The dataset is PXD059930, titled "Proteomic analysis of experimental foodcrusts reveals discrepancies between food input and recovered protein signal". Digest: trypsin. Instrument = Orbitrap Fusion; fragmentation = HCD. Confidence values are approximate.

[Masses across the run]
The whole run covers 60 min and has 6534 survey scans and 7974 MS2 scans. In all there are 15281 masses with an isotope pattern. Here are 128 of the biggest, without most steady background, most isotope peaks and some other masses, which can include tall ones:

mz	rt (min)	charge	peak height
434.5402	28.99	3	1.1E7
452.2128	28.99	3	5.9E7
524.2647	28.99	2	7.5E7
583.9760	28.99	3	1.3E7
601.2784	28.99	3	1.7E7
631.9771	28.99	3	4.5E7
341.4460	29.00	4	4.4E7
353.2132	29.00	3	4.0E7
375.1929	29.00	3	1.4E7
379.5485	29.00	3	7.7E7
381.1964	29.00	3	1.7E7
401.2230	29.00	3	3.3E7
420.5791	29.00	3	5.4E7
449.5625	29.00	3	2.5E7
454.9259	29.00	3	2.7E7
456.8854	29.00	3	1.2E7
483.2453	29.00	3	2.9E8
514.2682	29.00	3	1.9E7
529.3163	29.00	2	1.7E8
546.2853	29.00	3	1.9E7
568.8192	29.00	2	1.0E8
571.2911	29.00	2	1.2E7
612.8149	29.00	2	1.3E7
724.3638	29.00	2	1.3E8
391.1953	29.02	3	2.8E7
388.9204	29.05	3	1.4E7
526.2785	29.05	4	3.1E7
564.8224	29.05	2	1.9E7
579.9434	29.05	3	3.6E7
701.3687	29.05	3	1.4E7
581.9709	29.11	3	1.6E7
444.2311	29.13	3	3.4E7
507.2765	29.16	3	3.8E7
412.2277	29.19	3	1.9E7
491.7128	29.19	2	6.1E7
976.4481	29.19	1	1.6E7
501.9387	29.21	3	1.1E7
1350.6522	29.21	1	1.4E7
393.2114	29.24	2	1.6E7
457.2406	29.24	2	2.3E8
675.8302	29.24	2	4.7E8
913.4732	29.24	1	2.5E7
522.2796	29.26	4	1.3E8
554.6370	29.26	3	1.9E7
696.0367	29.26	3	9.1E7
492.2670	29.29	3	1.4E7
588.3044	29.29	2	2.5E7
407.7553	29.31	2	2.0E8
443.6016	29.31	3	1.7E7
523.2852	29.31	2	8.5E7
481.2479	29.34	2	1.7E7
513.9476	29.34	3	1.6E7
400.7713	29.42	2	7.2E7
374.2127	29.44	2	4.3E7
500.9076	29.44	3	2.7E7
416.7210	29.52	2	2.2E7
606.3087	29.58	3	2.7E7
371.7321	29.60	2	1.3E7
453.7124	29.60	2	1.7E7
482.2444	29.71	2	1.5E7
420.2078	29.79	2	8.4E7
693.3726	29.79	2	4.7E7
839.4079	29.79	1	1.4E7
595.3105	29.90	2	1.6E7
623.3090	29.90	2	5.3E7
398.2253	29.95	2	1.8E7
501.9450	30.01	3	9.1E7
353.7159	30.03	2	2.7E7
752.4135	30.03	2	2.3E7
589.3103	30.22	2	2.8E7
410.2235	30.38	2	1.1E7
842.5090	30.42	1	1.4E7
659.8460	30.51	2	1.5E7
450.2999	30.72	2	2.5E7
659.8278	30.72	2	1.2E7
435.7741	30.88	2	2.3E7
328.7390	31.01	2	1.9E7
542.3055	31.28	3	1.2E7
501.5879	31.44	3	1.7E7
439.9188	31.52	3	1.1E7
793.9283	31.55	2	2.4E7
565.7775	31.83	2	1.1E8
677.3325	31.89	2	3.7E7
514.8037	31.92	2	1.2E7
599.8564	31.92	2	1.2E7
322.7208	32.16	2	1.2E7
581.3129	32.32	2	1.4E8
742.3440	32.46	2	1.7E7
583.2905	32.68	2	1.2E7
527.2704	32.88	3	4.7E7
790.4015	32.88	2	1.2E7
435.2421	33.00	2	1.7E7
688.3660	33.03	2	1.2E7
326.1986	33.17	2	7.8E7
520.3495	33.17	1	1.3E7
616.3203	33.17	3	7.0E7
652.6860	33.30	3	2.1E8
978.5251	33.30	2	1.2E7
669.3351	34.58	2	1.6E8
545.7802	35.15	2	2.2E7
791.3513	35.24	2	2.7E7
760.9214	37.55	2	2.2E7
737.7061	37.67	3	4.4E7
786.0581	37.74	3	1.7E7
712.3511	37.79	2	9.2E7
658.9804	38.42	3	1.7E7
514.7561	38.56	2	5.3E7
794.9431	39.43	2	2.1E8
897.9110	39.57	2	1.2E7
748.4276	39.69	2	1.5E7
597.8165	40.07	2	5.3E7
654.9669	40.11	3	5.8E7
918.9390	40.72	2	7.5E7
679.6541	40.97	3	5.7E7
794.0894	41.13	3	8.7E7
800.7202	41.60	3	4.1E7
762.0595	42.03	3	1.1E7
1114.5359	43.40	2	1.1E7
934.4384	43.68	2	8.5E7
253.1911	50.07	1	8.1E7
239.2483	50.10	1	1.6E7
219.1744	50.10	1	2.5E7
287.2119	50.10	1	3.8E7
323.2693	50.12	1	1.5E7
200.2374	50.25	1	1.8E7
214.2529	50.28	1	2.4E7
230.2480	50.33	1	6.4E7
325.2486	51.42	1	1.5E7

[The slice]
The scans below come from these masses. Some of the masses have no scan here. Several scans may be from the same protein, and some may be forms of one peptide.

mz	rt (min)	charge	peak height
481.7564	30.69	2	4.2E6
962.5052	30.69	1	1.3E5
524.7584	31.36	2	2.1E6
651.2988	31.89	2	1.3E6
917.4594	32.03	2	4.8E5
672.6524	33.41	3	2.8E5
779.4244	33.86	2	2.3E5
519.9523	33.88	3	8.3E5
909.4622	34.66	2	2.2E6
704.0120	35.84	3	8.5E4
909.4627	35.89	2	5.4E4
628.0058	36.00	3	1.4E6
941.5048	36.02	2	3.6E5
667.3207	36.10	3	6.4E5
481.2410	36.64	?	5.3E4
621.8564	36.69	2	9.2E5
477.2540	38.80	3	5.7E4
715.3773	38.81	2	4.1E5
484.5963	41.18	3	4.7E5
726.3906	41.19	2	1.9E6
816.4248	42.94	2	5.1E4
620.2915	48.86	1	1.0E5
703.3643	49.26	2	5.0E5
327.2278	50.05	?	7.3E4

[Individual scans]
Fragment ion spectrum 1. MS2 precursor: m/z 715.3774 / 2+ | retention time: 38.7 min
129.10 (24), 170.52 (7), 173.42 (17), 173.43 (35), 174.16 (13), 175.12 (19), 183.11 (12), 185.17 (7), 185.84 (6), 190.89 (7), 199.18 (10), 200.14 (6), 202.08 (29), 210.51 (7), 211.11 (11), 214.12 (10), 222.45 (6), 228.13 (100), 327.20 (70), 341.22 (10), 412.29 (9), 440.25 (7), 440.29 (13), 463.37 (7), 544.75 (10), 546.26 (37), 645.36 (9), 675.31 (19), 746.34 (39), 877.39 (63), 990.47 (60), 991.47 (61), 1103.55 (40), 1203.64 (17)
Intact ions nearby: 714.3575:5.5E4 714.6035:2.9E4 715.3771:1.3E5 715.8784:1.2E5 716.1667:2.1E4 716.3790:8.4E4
Sequences that fit:
  LNVIIMAEGAQDR	0.99
Protein: ATP-dependent 6-phosphofructokinase (pfkmb, A0A1S3LCK1, Salmo salar)
Peak annotations:
  175.12 y1
  546.26 y5
  675.31 y6
  746.34 y7
  877.39 y8
  990.47 y9
  1103.55 y10
  228.13 b2
  327.20 b3
  440.29 b4
  211.11 b2-NH3
  200.14 a2
  412.29 a4
  214.12 internal-NV
  991.47 y9 M+1

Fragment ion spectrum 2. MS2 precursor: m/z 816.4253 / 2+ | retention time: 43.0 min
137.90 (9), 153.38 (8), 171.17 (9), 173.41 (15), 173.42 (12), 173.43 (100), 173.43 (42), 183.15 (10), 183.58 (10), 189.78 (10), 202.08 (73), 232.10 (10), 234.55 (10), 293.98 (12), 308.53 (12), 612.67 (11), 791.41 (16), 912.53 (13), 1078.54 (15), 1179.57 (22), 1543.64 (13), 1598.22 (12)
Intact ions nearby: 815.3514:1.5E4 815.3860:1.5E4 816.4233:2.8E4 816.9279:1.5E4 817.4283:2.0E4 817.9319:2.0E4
Sequences that fit:
  IEPITWTGVSGWTGK	0.60
  other	0.40
Protein: a variant or close relative of ATP-dependent 6-phosphofructokinase (pfkmb, A0A1S3LCK1, Salmo salar), if the peptide is right
Peak annotations:
  791.41 y8
  1078.54 y10
  1179.57 y11

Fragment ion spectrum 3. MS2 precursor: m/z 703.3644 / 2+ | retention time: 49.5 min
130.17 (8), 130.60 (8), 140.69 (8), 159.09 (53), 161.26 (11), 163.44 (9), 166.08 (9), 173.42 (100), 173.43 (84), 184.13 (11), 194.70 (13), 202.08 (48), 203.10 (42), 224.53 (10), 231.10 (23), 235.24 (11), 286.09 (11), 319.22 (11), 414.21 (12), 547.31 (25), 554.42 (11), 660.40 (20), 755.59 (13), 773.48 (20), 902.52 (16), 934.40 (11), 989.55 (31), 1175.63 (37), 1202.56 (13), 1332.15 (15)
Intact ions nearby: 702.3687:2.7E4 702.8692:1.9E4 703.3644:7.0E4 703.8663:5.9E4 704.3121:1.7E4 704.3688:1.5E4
Sequences that fit:
  TEWSELLADLTK	0.99
Protein: ATP-dependent 6-phosphofructokinase (pfkmb, A0A1S3LCK1, Salmo salar)
Peak annotations:
  547.31 y5
  660.40 y6
  773.48 y7
  902.52 y8
  989.55 y9
  1175.63 y10
  231.10 b2
  203.10 a2
  159.09 Imm-W

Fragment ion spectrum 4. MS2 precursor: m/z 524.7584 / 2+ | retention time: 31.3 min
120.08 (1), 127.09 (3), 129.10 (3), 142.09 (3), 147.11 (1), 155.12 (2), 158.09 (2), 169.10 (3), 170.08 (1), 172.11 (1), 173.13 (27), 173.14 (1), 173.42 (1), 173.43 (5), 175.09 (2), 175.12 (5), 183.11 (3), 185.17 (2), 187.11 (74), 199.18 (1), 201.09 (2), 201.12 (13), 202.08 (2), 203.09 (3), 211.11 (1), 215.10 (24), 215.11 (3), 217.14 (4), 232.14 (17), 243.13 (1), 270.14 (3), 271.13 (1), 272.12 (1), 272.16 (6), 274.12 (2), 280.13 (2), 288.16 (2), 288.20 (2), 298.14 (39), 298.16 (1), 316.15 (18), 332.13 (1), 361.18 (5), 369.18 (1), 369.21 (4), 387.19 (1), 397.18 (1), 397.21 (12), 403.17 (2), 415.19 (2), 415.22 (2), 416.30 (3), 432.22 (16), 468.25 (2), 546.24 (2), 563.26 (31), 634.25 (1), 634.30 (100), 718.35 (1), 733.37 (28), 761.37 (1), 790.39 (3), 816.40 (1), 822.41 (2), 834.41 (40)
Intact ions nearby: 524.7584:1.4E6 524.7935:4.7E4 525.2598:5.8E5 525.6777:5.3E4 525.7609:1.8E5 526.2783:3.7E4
Sequences that fit:
  DVTVAMAEGR	0.99
Protein: ATP-dependent 6-phosphofructokinase (pfkmb, A0A1S3LCK1, Salmo salar)
Peak annotations:
  175.12 y1
  232.14 y2
  361.18 y3
  432.22 y4
  563.26 y5
  634.30 y6
  733.37 y7
  834.41 y8
  215.10 b2
  316.15 b3
  415.22 b4
  158.09 y1-NH3
  215.11 y2-NH3
  415.19 y4-NH3
  546.24 y5-NH3
  816.40 y8-H2O
  298.14 b3-H2O
  397.21 b4-H2O
  468.25 b5-H2O
  187.11 a2
  288.16 a3
  173.13 internal-VT-CO
  175.09 internal-AM-CO
  183.11 internal-VT-H2O
  201.09 internal-AE
  201.12 internal-VT
  203.09 internal-AM
  272.16 internal-TVA
  274.12 internal-AMA
  332.13 internal-MAE
  403.17 internal-AMAE

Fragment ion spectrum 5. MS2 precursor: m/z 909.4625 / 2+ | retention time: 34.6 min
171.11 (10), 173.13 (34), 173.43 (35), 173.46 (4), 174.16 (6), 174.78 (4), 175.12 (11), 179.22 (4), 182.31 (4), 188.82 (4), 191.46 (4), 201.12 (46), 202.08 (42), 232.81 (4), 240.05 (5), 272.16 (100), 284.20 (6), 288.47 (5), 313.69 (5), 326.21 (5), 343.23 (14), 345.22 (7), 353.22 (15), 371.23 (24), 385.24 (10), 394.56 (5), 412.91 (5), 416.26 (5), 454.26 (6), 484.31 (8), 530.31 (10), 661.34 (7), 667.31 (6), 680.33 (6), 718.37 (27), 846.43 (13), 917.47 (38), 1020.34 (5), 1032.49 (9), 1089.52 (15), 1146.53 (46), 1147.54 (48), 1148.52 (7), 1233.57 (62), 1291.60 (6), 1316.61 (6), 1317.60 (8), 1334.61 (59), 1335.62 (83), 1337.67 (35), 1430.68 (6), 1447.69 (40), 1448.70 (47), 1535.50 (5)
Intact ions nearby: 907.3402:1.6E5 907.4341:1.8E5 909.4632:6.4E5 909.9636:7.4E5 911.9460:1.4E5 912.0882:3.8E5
Sequences that fit:
  SIAVLTSGGDAQGMNAAVR	0.99
Protein: ATP-dependent 6-phosphofructokinase (pfkmb, A0A1S3LCK1, Salmo salar)
Peak annotations:
  175.12 y1
  345.22 y3
  416.26 y4
  530.31 y5
  661.34 y6
  718.37 y7
  846.43 y8
  917.47 y9
  1032.49 y10
  1089.52 y11
  1146.53 y12
  1233.57 y13
  1334.61 y14
  1447.69 y15
  201.12 b2
  272.16 b3
  371.23 b4
  484.31 b5
  1316.61 y14-H2O
  1317.60 y14-NH3
  1430.68 y15-NH3
  353.22 b4-H2O
  173.13 a2
  343.23 a4
  171.11 internal-AV
  284.20 internal-IAV
  385.24 internal-AVLT
  1147.54 y12 M+1
  1335.62 y14 M+1
  1448.70 y15 M+1

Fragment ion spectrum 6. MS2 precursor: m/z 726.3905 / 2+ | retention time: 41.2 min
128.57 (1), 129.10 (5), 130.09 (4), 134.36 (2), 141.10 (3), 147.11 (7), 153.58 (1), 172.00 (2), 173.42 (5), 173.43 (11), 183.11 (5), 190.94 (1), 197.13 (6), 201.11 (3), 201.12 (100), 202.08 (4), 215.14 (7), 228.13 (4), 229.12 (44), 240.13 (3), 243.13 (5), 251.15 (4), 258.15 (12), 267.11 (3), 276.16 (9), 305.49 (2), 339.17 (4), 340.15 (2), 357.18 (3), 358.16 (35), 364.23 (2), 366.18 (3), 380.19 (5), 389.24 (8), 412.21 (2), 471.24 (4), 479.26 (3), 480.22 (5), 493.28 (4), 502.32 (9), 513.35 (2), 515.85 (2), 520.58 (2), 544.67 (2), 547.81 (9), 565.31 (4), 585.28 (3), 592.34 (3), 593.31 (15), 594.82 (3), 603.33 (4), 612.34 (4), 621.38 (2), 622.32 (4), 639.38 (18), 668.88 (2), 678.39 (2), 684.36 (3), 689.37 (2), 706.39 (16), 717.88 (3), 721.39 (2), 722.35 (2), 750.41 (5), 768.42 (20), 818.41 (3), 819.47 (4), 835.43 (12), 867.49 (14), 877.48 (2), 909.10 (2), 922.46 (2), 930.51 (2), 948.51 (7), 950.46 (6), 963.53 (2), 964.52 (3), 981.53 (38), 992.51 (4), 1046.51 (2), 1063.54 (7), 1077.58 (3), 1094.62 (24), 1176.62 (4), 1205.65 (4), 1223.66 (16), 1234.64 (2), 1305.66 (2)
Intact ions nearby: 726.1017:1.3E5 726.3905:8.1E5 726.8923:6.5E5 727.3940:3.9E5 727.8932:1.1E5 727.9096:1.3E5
Sequences that fit:
  DLELNVEHLIEK	0.99
Protein: ATP-dependent 6-phosphofructokinase (pfkmb, A0A1S3LCK1, Salmo salar)
Peak annotations:
  147.11 y1
  276.16 y2
  389.24 y3
  502.32 y4
  639.38 y5
  768.42 y6
  867.49 y7
  981.53 y8
  1094.62 y9
  547.81 y9^2+
  1223.66 y10
  612.34 y10^2+
  668.88 y11^2+
  229.12 b2
  358.16 b3
  471.24 b4
  585.28 b5
  684.36 b6
  950.46 b8
  1063.54 b9
  1176.62 b10
  1305.66 b11
  129.10 y1-H2O
  130.09 y1-NH3
  258.15 y2-H2O
  621.38 y5-H2O
  750.41 y6-H2O
  963.53 y8-H2O
  1205.65 y10-H2O
  603.33 y10-H2O^2+
  340.15 b3-H2O
  1046.51 b9-NH3
  201.12 a2
  922.46 a8
  717.88 p-NH3^2+
  215.14 internal-LE-CO
  228.13 internal-LN
  243.13 internal-LE
  251.15 internal-HL
  267.11 internal-EH
  339.17 internal-ELN-H2O
  357.18 internal-ELN
  364.23 internal-HLI
  366.18 internal-VEH
  380.19 internal-EHL
  479.26 internal-VEHL
  480.22 internal-NVEH
  493.28 internal-EHLI

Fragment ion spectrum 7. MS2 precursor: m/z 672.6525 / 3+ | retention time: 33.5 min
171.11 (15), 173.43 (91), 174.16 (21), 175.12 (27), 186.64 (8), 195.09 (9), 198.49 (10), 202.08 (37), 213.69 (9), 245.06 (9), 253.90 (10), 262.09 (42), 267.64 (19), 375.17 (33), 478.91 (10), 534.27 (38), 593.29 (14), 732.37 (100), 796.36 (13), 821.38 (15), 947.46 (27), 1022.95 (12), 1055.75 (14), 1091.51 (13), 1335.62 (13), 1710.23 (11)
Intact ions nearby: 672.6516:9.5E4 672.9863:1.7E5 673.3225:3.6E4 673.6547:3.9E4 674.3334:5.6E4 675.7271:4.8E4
Sequences that fit:
  M(ox)NILGHMQQGGTPTPFDR	0.90
Protein: ATP-dependent 6-phosphofructokinase (pfkmb, A0A1S3LCK1, Salmo salar)
Peak annotations:
  175.12 y1
  534.27 y4
  267.64 y4^2+
  732.37 y6
  947.46 y9
  262.09 b2
  375.17 b3
  245.06 b2-NH3
  171.11 internal-LG
  195.09 internal-GH

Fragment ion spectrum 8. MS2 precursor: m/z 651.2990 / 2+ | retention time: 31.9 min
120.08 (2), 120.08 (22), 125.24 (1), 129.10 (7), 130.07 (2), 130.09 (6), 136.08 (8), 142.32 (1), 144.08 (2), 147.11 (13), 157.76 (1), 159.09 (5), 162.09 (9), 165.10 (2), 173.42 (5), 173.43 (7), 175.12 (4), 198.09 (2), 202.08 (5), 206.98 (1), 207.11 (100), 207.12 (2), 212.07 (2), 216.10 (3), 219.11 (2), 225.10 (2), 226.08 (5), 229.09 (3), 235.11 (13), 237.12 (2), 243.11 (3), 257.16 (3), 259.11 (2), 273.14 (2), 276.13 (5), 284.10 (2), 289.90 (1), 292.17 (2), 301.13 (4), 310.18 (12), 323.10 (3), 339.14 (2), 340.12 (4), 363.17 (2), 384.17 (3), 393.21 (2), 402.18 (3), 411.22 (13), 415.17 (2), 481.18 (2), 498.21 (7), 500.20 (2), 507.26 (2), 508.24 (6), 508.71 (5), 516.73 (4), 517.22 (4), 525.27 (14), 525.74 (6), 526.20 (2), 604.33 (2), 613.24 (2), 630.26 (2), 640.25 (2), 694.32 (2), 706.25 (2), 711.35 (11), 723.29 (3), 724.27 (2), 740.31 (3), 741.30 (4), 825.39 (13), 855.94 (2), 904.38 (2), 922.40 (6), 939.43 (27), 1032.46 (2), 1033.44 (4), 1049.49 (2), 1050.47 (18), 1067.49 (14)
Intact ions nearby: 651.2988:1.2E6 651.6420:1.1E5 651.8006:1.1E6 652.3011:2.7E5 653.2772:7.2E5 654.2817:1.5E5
Sequences that fit:
  SFQNNWNTYK	0.99
Protein: ATP-dependent 6-phosphofructokinase (pfkmb, A0A1S3LCK1, Salmo salar)
Peak annotations:
  147.11 y1
  310.18 y2
  411.22 y3
  525.27 y4
  711.35 y5
  825.39 y6
  939.43 y7
  1067.49 y8
  235.11 b2
  363.17 b3
  129.10 y1-H2O
  130.09 y1-NH3
  292.17 y2-H2O
  393.21 y3-H2O
  507.26 y4-H2O
  508.24 y4-NH3
  694.32 y5-NH3
  922.40 y7-NH3
  1049.49 y8-H2O
  1050.47 y8-NH3
  207.11 a2
  198.09 internal-NT-H2O
  216.10 internal-NT
  229.09 internal-NN
  243.11 internal-QN
  273.14 internal-NW-CO
  276.13 internal-FQ
  301.13 internal-NW
  384.17 internal-WNT-H2O
  402.18 internal-WNT
  415.17 internal-NNW
  120.08 Imm-F
  136.08 Imm-Y
  159.09 Imm-W

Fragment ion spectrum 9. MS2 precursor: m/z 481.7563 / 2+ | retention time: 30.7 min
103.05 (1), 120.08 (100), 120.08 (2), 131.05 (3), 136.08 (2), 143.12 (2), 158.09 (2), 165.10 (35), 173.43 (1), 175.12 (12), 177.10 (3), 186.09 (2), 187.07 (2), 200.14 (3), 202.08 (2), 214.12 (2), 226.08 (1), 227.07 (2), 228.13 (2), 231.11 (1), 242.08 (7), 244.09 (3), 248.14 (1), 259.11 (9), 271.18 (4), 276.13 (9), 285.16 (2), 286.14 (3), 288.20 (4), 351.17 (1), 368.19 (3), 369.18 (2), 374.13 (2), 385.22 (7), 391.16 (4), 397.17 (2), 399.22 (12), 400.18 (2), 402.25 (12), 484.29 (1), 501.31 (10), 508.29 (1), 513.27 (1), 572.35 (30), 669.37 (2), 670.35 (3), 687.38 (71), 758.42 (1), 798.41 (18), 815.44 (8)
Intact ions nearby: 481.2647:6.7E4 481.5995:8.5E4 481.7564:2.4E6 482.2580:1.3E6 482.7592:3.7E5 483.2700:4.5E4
Sequences that fit:
  FQDAVNLR	0.99
Protein: ATP-dependent 6-phosphofructokinase (pfkmb, A0A1S3LCK1, Salmo salar)
Peak annotations:
  175.12 y1
  288.20 y2
  402.25 y3
  501.31 y4
  572.35 y5
  687.38 y6
  815.44 y7
  276.13 b2
  391.16 b3
  158.09 y1-NH3
  271.18 y2-NH3
  385.22 y3-NH3
  484.29 y4-NH3
  669.37 y6-H2O
  670.35 y6-NH3
  798.41 y7-NH3
  399.22 y7-H2O^2+
  259.11 b2-NH3
  374.13 b3-NH3
  248.14 a2
  187.07 internal-DA
  200.14 internal-NL-CO
  214.12 internal-VN
  228.13 internal-NL
  244.09 internal-QD
  285.16 internal-AVN
  286.14 internal-DAV
  400.18 internal-DAVN
  120.08 Imm-F

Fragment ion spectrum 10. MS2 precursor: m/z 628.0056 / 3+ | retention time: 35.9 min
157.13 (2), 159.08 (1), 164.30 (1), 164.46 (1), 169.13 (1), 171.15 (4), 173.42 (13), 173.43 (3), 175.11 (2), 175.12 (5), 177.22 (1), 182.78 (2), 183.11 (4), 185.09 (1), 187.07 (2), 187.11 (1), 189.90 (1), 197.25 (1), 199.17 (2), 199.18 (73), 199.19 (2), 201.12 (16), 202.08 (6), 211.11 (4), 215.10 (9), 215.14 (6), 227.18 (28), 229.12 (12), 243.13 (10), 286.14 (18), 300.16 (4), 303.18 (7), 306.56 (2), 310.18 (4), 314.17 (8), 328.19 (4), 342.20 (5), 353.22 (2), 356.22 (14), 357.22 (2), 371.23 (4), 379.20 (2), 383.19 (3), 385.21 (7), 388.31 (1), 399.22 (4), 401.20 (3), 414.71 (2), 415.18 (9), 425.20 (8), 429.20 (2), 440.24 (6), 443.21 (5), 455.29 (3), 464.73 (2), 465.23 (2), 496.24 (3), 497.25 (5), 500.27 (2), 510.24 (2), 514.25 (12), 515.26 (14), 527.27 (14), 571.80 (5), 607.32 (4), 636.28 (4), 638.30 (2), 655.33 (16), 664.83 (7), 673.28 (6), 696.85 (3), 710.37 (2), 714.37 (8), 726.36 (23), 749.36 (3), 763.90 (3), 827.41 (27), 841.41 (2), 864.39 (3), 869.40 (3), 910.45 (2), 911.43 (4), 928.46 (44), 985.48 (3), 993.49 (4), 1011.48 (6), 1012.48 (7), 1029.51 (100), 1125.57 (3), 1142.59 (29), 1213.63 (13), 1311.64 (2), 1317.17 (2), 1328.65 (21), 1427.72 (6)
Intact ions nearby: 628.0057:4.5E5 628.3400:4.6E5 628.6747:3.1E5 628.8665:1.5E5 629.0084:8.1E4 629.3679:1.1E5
Sequences that fit:
  IIEVVDAITTTAQSHQR	0.99
Protein: ATP-dependent 6-phosphofructokinase (pfkmb, A0A1S3LCK1, Salmo salar)
Peak annotations:
  175.12 y1
  303.18 y2
  440.24 y3
  527.27 y4
  655.33 y5
  726.36 y6
  827.41 y7
  928.46 y8
  464.73 y8^2+
  1029.51 y9
  515.26 y9^2+
  1142.59 y10
  571.80 y10^2+
  1213.63 y11
  607.32 y11^2+
  1328.65 y12
  664.83 y12^2+
  1427.72 y13
  714.37 y13^2+
  763.90 y14^2+
  227.18 b2
  356.22 b3
  455.29 b4
  510.24 y4-NH3
  638.30 y5-NH3
  910.45 y8-H2O
  911.43 y8-NH3
  1012.48 y9-NH3
  1125.57 y10-NH3
  1311.64 y12-NH3
  199.18 a2
  159.08 internal-DA-CO
  187.07 internal-DA
  187.11 internal-VD-CO
  201.12 internal-EV-CO
  211.11 internal-EV-H2O
  215.10 internal-VD
  215.14 internal-IT
  229.12 internal-EV
  243.13 internal-IE
  286.14 internal-VDA
  300.16 internal-DAI
  310.18 internal-EVV-H2O
  314.17 internal-VVD
  328.19 internal-EVV
  342.20 internal-IEV
  385.21 internal-VVDA
  399.22 internal-VDAI
  401.20 internal-DAIT
  443.21 internal-EVVD
  465.23 y8^2+ M+1

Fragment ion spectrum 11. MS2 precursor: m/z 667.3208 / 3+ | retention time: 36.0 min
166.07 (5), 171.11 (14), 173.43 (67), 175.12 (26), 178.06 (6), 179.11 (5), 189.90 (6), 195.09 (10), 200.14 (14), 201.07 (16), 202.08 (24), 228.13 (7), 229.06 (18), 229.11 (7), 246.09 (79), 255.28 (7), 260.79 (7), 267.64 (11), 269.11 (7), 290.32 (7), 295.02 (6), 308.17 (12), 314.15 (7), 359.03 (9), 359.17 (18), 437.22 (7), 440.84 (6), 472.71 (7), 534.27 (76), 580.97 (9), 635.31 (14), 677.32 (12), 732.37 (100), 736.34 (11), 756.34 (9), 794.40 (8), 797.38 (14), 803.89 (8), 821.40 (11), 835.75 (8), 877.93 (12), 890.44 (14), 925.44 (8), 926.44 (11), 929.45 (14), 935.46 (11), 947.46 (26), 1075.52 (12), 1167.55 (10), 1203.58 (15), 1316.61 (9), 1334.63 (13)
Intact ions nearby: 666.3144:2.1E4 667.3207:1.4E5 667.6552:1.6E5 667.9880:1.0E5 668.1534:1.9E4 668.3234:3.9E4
Compared with scan 7, this peptide measures about 16.00 Da lighter. Recurring here: that scan's y1, y4, y4^2+, y6 and y9. Moved by the same mass: scan 7's b2 to 246.09, b3 to 359.17.
Sequences that fit:
  MNILGHMQQGGTPTPFDR	0.99
Protein: ATP-dependent 6-phosphofructokinase (pfkmb, A0A1S3LCK1, Salmo salar)
Peak annotations:
  175.12 y1
  437.22 y3
  534.27 y4
  267.64 y4^2+
  635.31 y5
  732.37 y6
  890.44 y8
  947.46 y9
  1075.52 y10
  1203.58 y11
  1334.63 y12
  736.34 y13^2+
  821.40 y15^2+
  877.93 y16^2+
  246.09 b2
  359.17 b3
  797.38 b7
  925.44 b8
  1167.55 b11
  929.45 y9-H2O
  1316.61 y12-H2O
  756.34 y14-NH3^2+
  926.44 y17-NH3^2+
  229.06 b2-NH3
  171.11 internal-LG
  195.09 internal-GH
  200.14 internal-NI-CO
  228.13 internal-NI
  269.11 internal-HM
  308.17 internal-LGH

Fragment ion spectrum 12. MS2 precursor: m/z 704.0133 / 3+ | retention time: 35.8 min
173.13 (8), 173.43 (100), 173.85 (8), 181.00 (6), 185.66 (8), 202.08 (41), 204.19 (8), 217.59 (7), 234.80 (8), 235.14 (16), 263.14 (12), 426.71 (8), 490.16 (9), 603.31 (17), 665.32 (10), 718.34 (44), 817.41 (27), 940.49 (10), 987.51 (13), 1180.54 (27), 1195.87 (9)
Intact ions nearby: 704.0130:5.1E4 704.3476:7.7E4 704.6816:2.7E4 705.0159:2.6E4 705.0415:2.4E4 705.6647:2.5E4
Sequences that fit:
  VYFVHEGYQGLVDGGDNIK	0.90
Protein: ATP-dependent 6-phosphofructokinase (pfkmb, A0A1S3LCK1, Salmo salar)
Peak annotations:
  603.31 y6
  718.34 y7
  817.41 y8
  987.51 y10
  263.14 b2
  1180.54 b10
  235.14 a2

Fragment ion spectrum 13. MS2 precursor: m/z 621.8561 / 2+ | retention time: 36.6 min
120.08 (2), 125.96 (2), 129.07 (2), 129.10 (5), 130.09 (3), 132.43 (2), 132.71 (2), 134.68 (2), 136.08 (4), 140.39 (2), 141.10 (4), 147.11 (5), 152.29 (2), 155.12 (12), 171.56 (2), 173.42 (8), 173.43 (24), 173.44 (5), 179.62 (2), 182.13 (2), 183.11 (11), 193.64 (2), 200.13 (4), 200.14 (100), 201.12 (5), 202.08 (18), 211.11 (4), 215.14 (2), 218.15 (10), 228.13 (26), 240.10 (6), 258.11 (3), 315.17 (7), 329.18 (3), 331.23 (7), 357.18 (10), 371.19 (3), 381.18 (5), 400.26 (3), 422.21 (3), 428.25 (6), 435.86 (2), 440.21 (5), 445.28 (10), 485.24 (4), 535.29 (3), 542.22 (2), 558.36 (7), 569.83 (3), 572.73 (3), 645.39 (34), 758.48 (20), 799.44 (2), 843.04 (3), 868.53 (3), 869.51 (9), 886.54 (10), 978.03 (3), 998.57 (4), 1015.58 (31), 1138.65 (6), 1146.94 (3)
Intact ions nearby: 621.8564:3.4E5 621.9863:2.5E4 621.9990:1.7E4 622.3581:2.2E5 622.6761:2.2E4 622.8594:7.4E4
Sequences that fit:
  NIEQISLNIAK	0.99
Protein: ATP-dependent 6-phosphofructokinase (pfkmb, A0A1S3LCK1, Salmo salar)
Peak annotations:
  147.11 y1
  218.15 y2
  331.23 y3
  445.28 y4
  558.36 y5
  645.39 y6
  758.48 y7
  886.54 y8
  1015.58 y9
  228.13 b2
  357.18 b3
  485.24 b4
  129.10 y1-H2O
  130.09 y1-NH3
  201.12 y2-NH3
  428.25 y4-NH3
  868.53 y8-H2O
  869.51 y8-NH3
  211.11 b2-NH3
  200.14 a2
  329.18 a3
  240.10 internal-EQ-H2O
  258.11 internal-EQ
  315.17 internal-SLN
  371.19 internal-IEQ

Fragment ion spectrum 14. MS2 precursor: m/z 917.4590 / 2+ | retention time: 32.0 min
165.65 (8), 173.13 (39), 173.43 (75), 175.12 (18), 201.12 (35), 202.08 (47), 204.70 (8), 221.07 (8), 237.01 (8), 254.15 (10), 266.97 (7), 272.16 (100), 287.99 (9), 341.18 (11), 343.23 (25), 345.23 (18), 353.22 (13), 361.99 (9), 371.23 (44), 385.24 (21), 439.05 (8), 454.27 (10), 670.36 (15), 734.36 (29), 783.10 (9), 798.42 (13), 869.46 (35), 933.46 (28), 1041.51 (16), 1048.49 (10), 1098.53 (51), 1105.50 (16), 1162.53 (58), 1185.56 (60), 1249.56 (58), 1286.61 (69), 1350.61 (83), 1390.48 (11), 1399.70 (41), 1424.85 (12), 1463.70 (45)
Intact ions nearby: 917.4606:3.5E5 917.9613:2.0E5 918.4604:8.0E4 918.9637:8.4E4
Relative to scan 5, this peptide measures about 15.99 Da heavier. The peaks in common include that scan's b2, b3, b4, y1 and y3. Moved by the same mass: scan 5's y7 to 734.36, y9 to 933.46, y10 to 1048.49, y11 to 1105.50, y12 to 1162.53.
Sequences that fit:
  SIAVLTSGGDAQGM(ox)NAAVR	0.99
Protein: ATP-dependent 6-phosphofructokinase (pfkmb, A0A1S3LCK1, Salmo salar)
Peak annotations:
  175.12 y1
  345.23 y3
  734.36 y7
  933.46 y9
  1048.49 y10
  1105.50 y11
  1162.53 y12
  1249.56 y13
  1350.61 y14
  1463.70 y15
  201.12 b2
  272.16 b3
  371.23 b4
  670.36 y7-CH4SO
  798.42 y8-CH4SO
  869.46 y9-CH4SO
  1041.51 y11-CH4SO
  1098.53 y12-CH4SO
  1185.56 y13-CH4SO
  1399.70 y15-CH4SO
  254.15 b3-H2O
  353.22 b4-H2O
  1286.61 b14-H2O
  173.13 a2
  343.23 a4
  385.24 internal-AVLT

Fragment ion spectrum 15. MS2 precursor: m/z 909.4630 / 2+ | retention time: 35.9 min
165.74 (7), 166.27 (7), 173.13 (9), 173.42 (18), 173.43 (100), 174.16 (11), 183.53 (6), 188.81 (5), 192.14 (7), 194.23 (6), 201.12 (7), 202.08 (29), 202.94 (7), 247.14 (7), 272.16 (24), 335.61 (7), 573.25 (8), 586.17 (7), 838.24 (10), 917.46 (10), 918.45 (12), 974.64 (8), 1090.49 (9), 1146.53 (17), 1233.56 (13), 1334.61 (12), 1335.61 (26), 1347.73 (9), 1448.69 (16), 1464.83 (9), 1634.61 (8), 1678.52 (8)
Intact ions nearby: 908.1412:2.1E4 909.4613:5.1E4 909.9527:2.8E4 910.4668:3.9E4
Same precursor as scan 5. Shared peaks include that scan's b2, b3, y9, y12, y13 and y14.
Sequences that fit:
  SIAVLTSGGDAQGMNAAVR	0.90
Protein: ATP-dependent 6-phosphofructokinase (pfkmb, A0A1S3LCK1, Salmo salar)
Peak annotations:
  917.46 y9
  1146.53 y12
  1233.56 y13
  1334.61 y14
  201.12 b2
  272.16 b3
  173.13 a2

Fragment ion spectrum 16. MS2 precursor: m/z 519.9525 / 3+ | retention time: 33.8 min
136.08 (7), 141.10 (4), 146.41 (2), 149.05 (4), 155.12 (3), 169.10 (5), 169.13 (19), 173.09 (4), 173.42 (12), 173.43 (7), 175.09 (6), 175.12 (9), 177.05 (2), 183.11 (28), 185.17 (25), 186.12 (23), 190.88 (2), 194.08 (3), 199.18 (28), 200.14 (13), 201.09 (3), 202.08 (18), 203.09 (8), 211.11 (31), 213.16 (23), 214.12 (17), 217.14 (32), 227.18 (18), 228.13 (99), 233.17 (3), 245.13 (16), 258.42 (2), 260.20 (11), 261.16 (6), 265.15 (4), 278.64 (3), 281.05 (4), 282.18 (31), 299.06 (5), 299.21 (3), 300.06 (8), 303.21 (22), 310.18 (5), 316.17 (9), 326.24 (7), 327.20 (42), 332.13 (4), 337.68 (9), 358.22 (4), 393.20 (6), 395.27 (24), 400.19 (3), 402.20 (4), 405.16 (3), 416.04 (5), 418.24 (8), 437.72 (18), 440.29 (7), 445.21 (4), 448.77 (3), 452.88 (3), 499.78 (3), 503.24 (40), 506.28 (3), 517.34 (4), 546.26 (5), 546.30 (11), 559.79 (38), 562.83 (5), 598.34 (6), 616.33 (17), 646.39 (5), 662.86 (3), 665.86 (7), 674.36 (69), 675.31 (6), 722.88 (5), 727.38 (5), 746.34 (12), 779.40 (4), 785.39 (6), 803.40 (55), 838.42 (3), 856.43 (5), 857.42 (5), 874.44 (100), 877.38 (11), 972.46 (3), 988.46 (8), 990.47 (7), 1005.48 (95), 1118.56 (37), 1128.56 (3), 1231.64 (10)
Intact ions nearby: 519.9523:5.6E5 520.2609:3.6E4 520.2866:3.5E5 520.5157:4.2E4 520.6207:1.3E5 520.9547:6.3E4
Compared with scan 1, the neutral mass is about 128.10 Da heavier. Recurring here: scan 1's b2, b3 and b4. Shifted by that mass: that scan's y1 to 303.21 (y2 here), y5 to 674.36 (y6 here), y6 to 803.40 (y7 here), y7 to 874.44 (y8 here), y8 to 1005.48 (y9 here).
Sequences that fit:
  LNVIIMAEGAQDRK	0.99
Protein: ATP-dependent 6-phosphofructokinase (pfkmb, A0A1S3LCK1, Salmo salar)
Peak annotations:
  303.21 y2
  418.24 y3
  546.30 y4
  674.36 y6
  337.68 y6^2+
  803.40 y7
  402.20 y7^2+
  874.44 y8
  437.72 y8^2+
  1005.48 y9
  503.24 y9^2+
  1118.56 y10
  559.79 y10^2+
  1231.64 y11
  616.33 y11^2+
  665.86 y12^2+
  722.88 y13^2+
  228.13 b2
  327.20 b3
  440.29 b4
  785.39 y7-H2O
  393.20 y7-H2O^2+
  856.43 y8-H2O
  857.42 y8-NH3
  988.46 y9-NH3
  211.11 b2-NH3
  310.18 b3-NH3
  200.14 a2
  299.21 a3
  173.09 internal-AE-CO
  175.09 internal-MA-CO
  185.17 internal-VI-CO
  186.12 internal-NV-CO
  199.18 internal-II-CO
  201.09 internal-AE
  203.09 internal-MA
  213.16 internal-VI
  214.12 internal-NV
  217.14 internal-IM-CO
  227.18 internal-II
  245.13 internal-IM
  316.17 internal-IMA
  326.24 internal-VII
  332.13 internal-MAE
  358.22 internal-IIM
  400.19 internal-QDR
  445.21 internal-IMAE

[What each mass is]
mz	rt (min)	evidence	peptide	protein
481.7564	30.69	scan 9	FQDAVNLR	pfkmb
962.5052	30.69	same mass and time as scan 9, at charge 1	FQDAVNLR	pfkmb
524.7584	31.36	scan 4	DVTVAMAEGR	pfkmb
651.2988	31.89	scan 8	SFQNNWNTYK	pfkmb
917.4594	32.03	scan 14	SIAVLTSGGDAQGM(ox)NAAVR	pfkmb
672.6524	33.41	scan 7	M(ox)NILGHMQQGGTPTPFDR	pfkmb
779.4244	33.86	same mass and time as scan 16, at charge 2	LNVIIMAEGAQDRK	pfkmb
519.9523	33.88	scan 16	LNVIIMAEGAQDRK	pfkmb
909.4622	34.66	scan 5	SIAVLTSGGDAQGMNAAVR	pfkmb
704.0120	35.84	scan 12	VYFVHEGYQGLVDGGDNIK	pfkmb
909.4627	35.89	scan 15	SIAVLTSGGDAQGMNAAVR	pfkmb
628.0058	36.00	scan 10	IIEVVDAITTTAQSHQR	pfkmb
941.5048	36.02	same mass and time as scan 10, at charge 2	IIEVVDAITTTAQSHQR	pfkmb
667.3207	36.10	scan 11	MNILGHMQQGGTPTPFDR	pfkmb
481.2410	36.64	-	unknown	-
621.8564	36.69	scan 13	NIEQISLNIAK	pfkmb
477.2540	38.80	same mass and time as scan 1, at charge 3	LNVIIMAEGAQDR	pfkmb
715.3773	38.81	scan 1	LNVIIMAEGAQDR	pfkmb
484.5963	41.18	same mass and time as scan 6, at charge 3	DLELNVEHLIEK	pfkmb
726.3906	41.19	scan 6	DLELNVEHLIEK	pfkmb
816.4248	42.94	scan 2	IEPITWTGVSGWTGK (uncertain)	a variant or close relative of pfkmb, if the peptide is right
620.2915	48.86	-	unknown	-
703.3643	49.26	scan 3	TEWSELLADLTK	pfkmb
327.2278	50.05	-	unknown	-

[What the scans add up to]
- Scans 1, 3, 4, 5, 6, 7, 8, 9, 10, 11, 12, 13, 14, 15 and 16: 12 peptides of ATP-dependent 6-phosphofructokinase (pfkmb, A0A1S3LCK1, Salmo salar). These scans cover residues 15-33, 46-64, 128-139, 183-199, 255-268, 355-372, 375-384, 474-484, 601-612 and 653-670 of its 780 residues. Scan 2 may belong here too.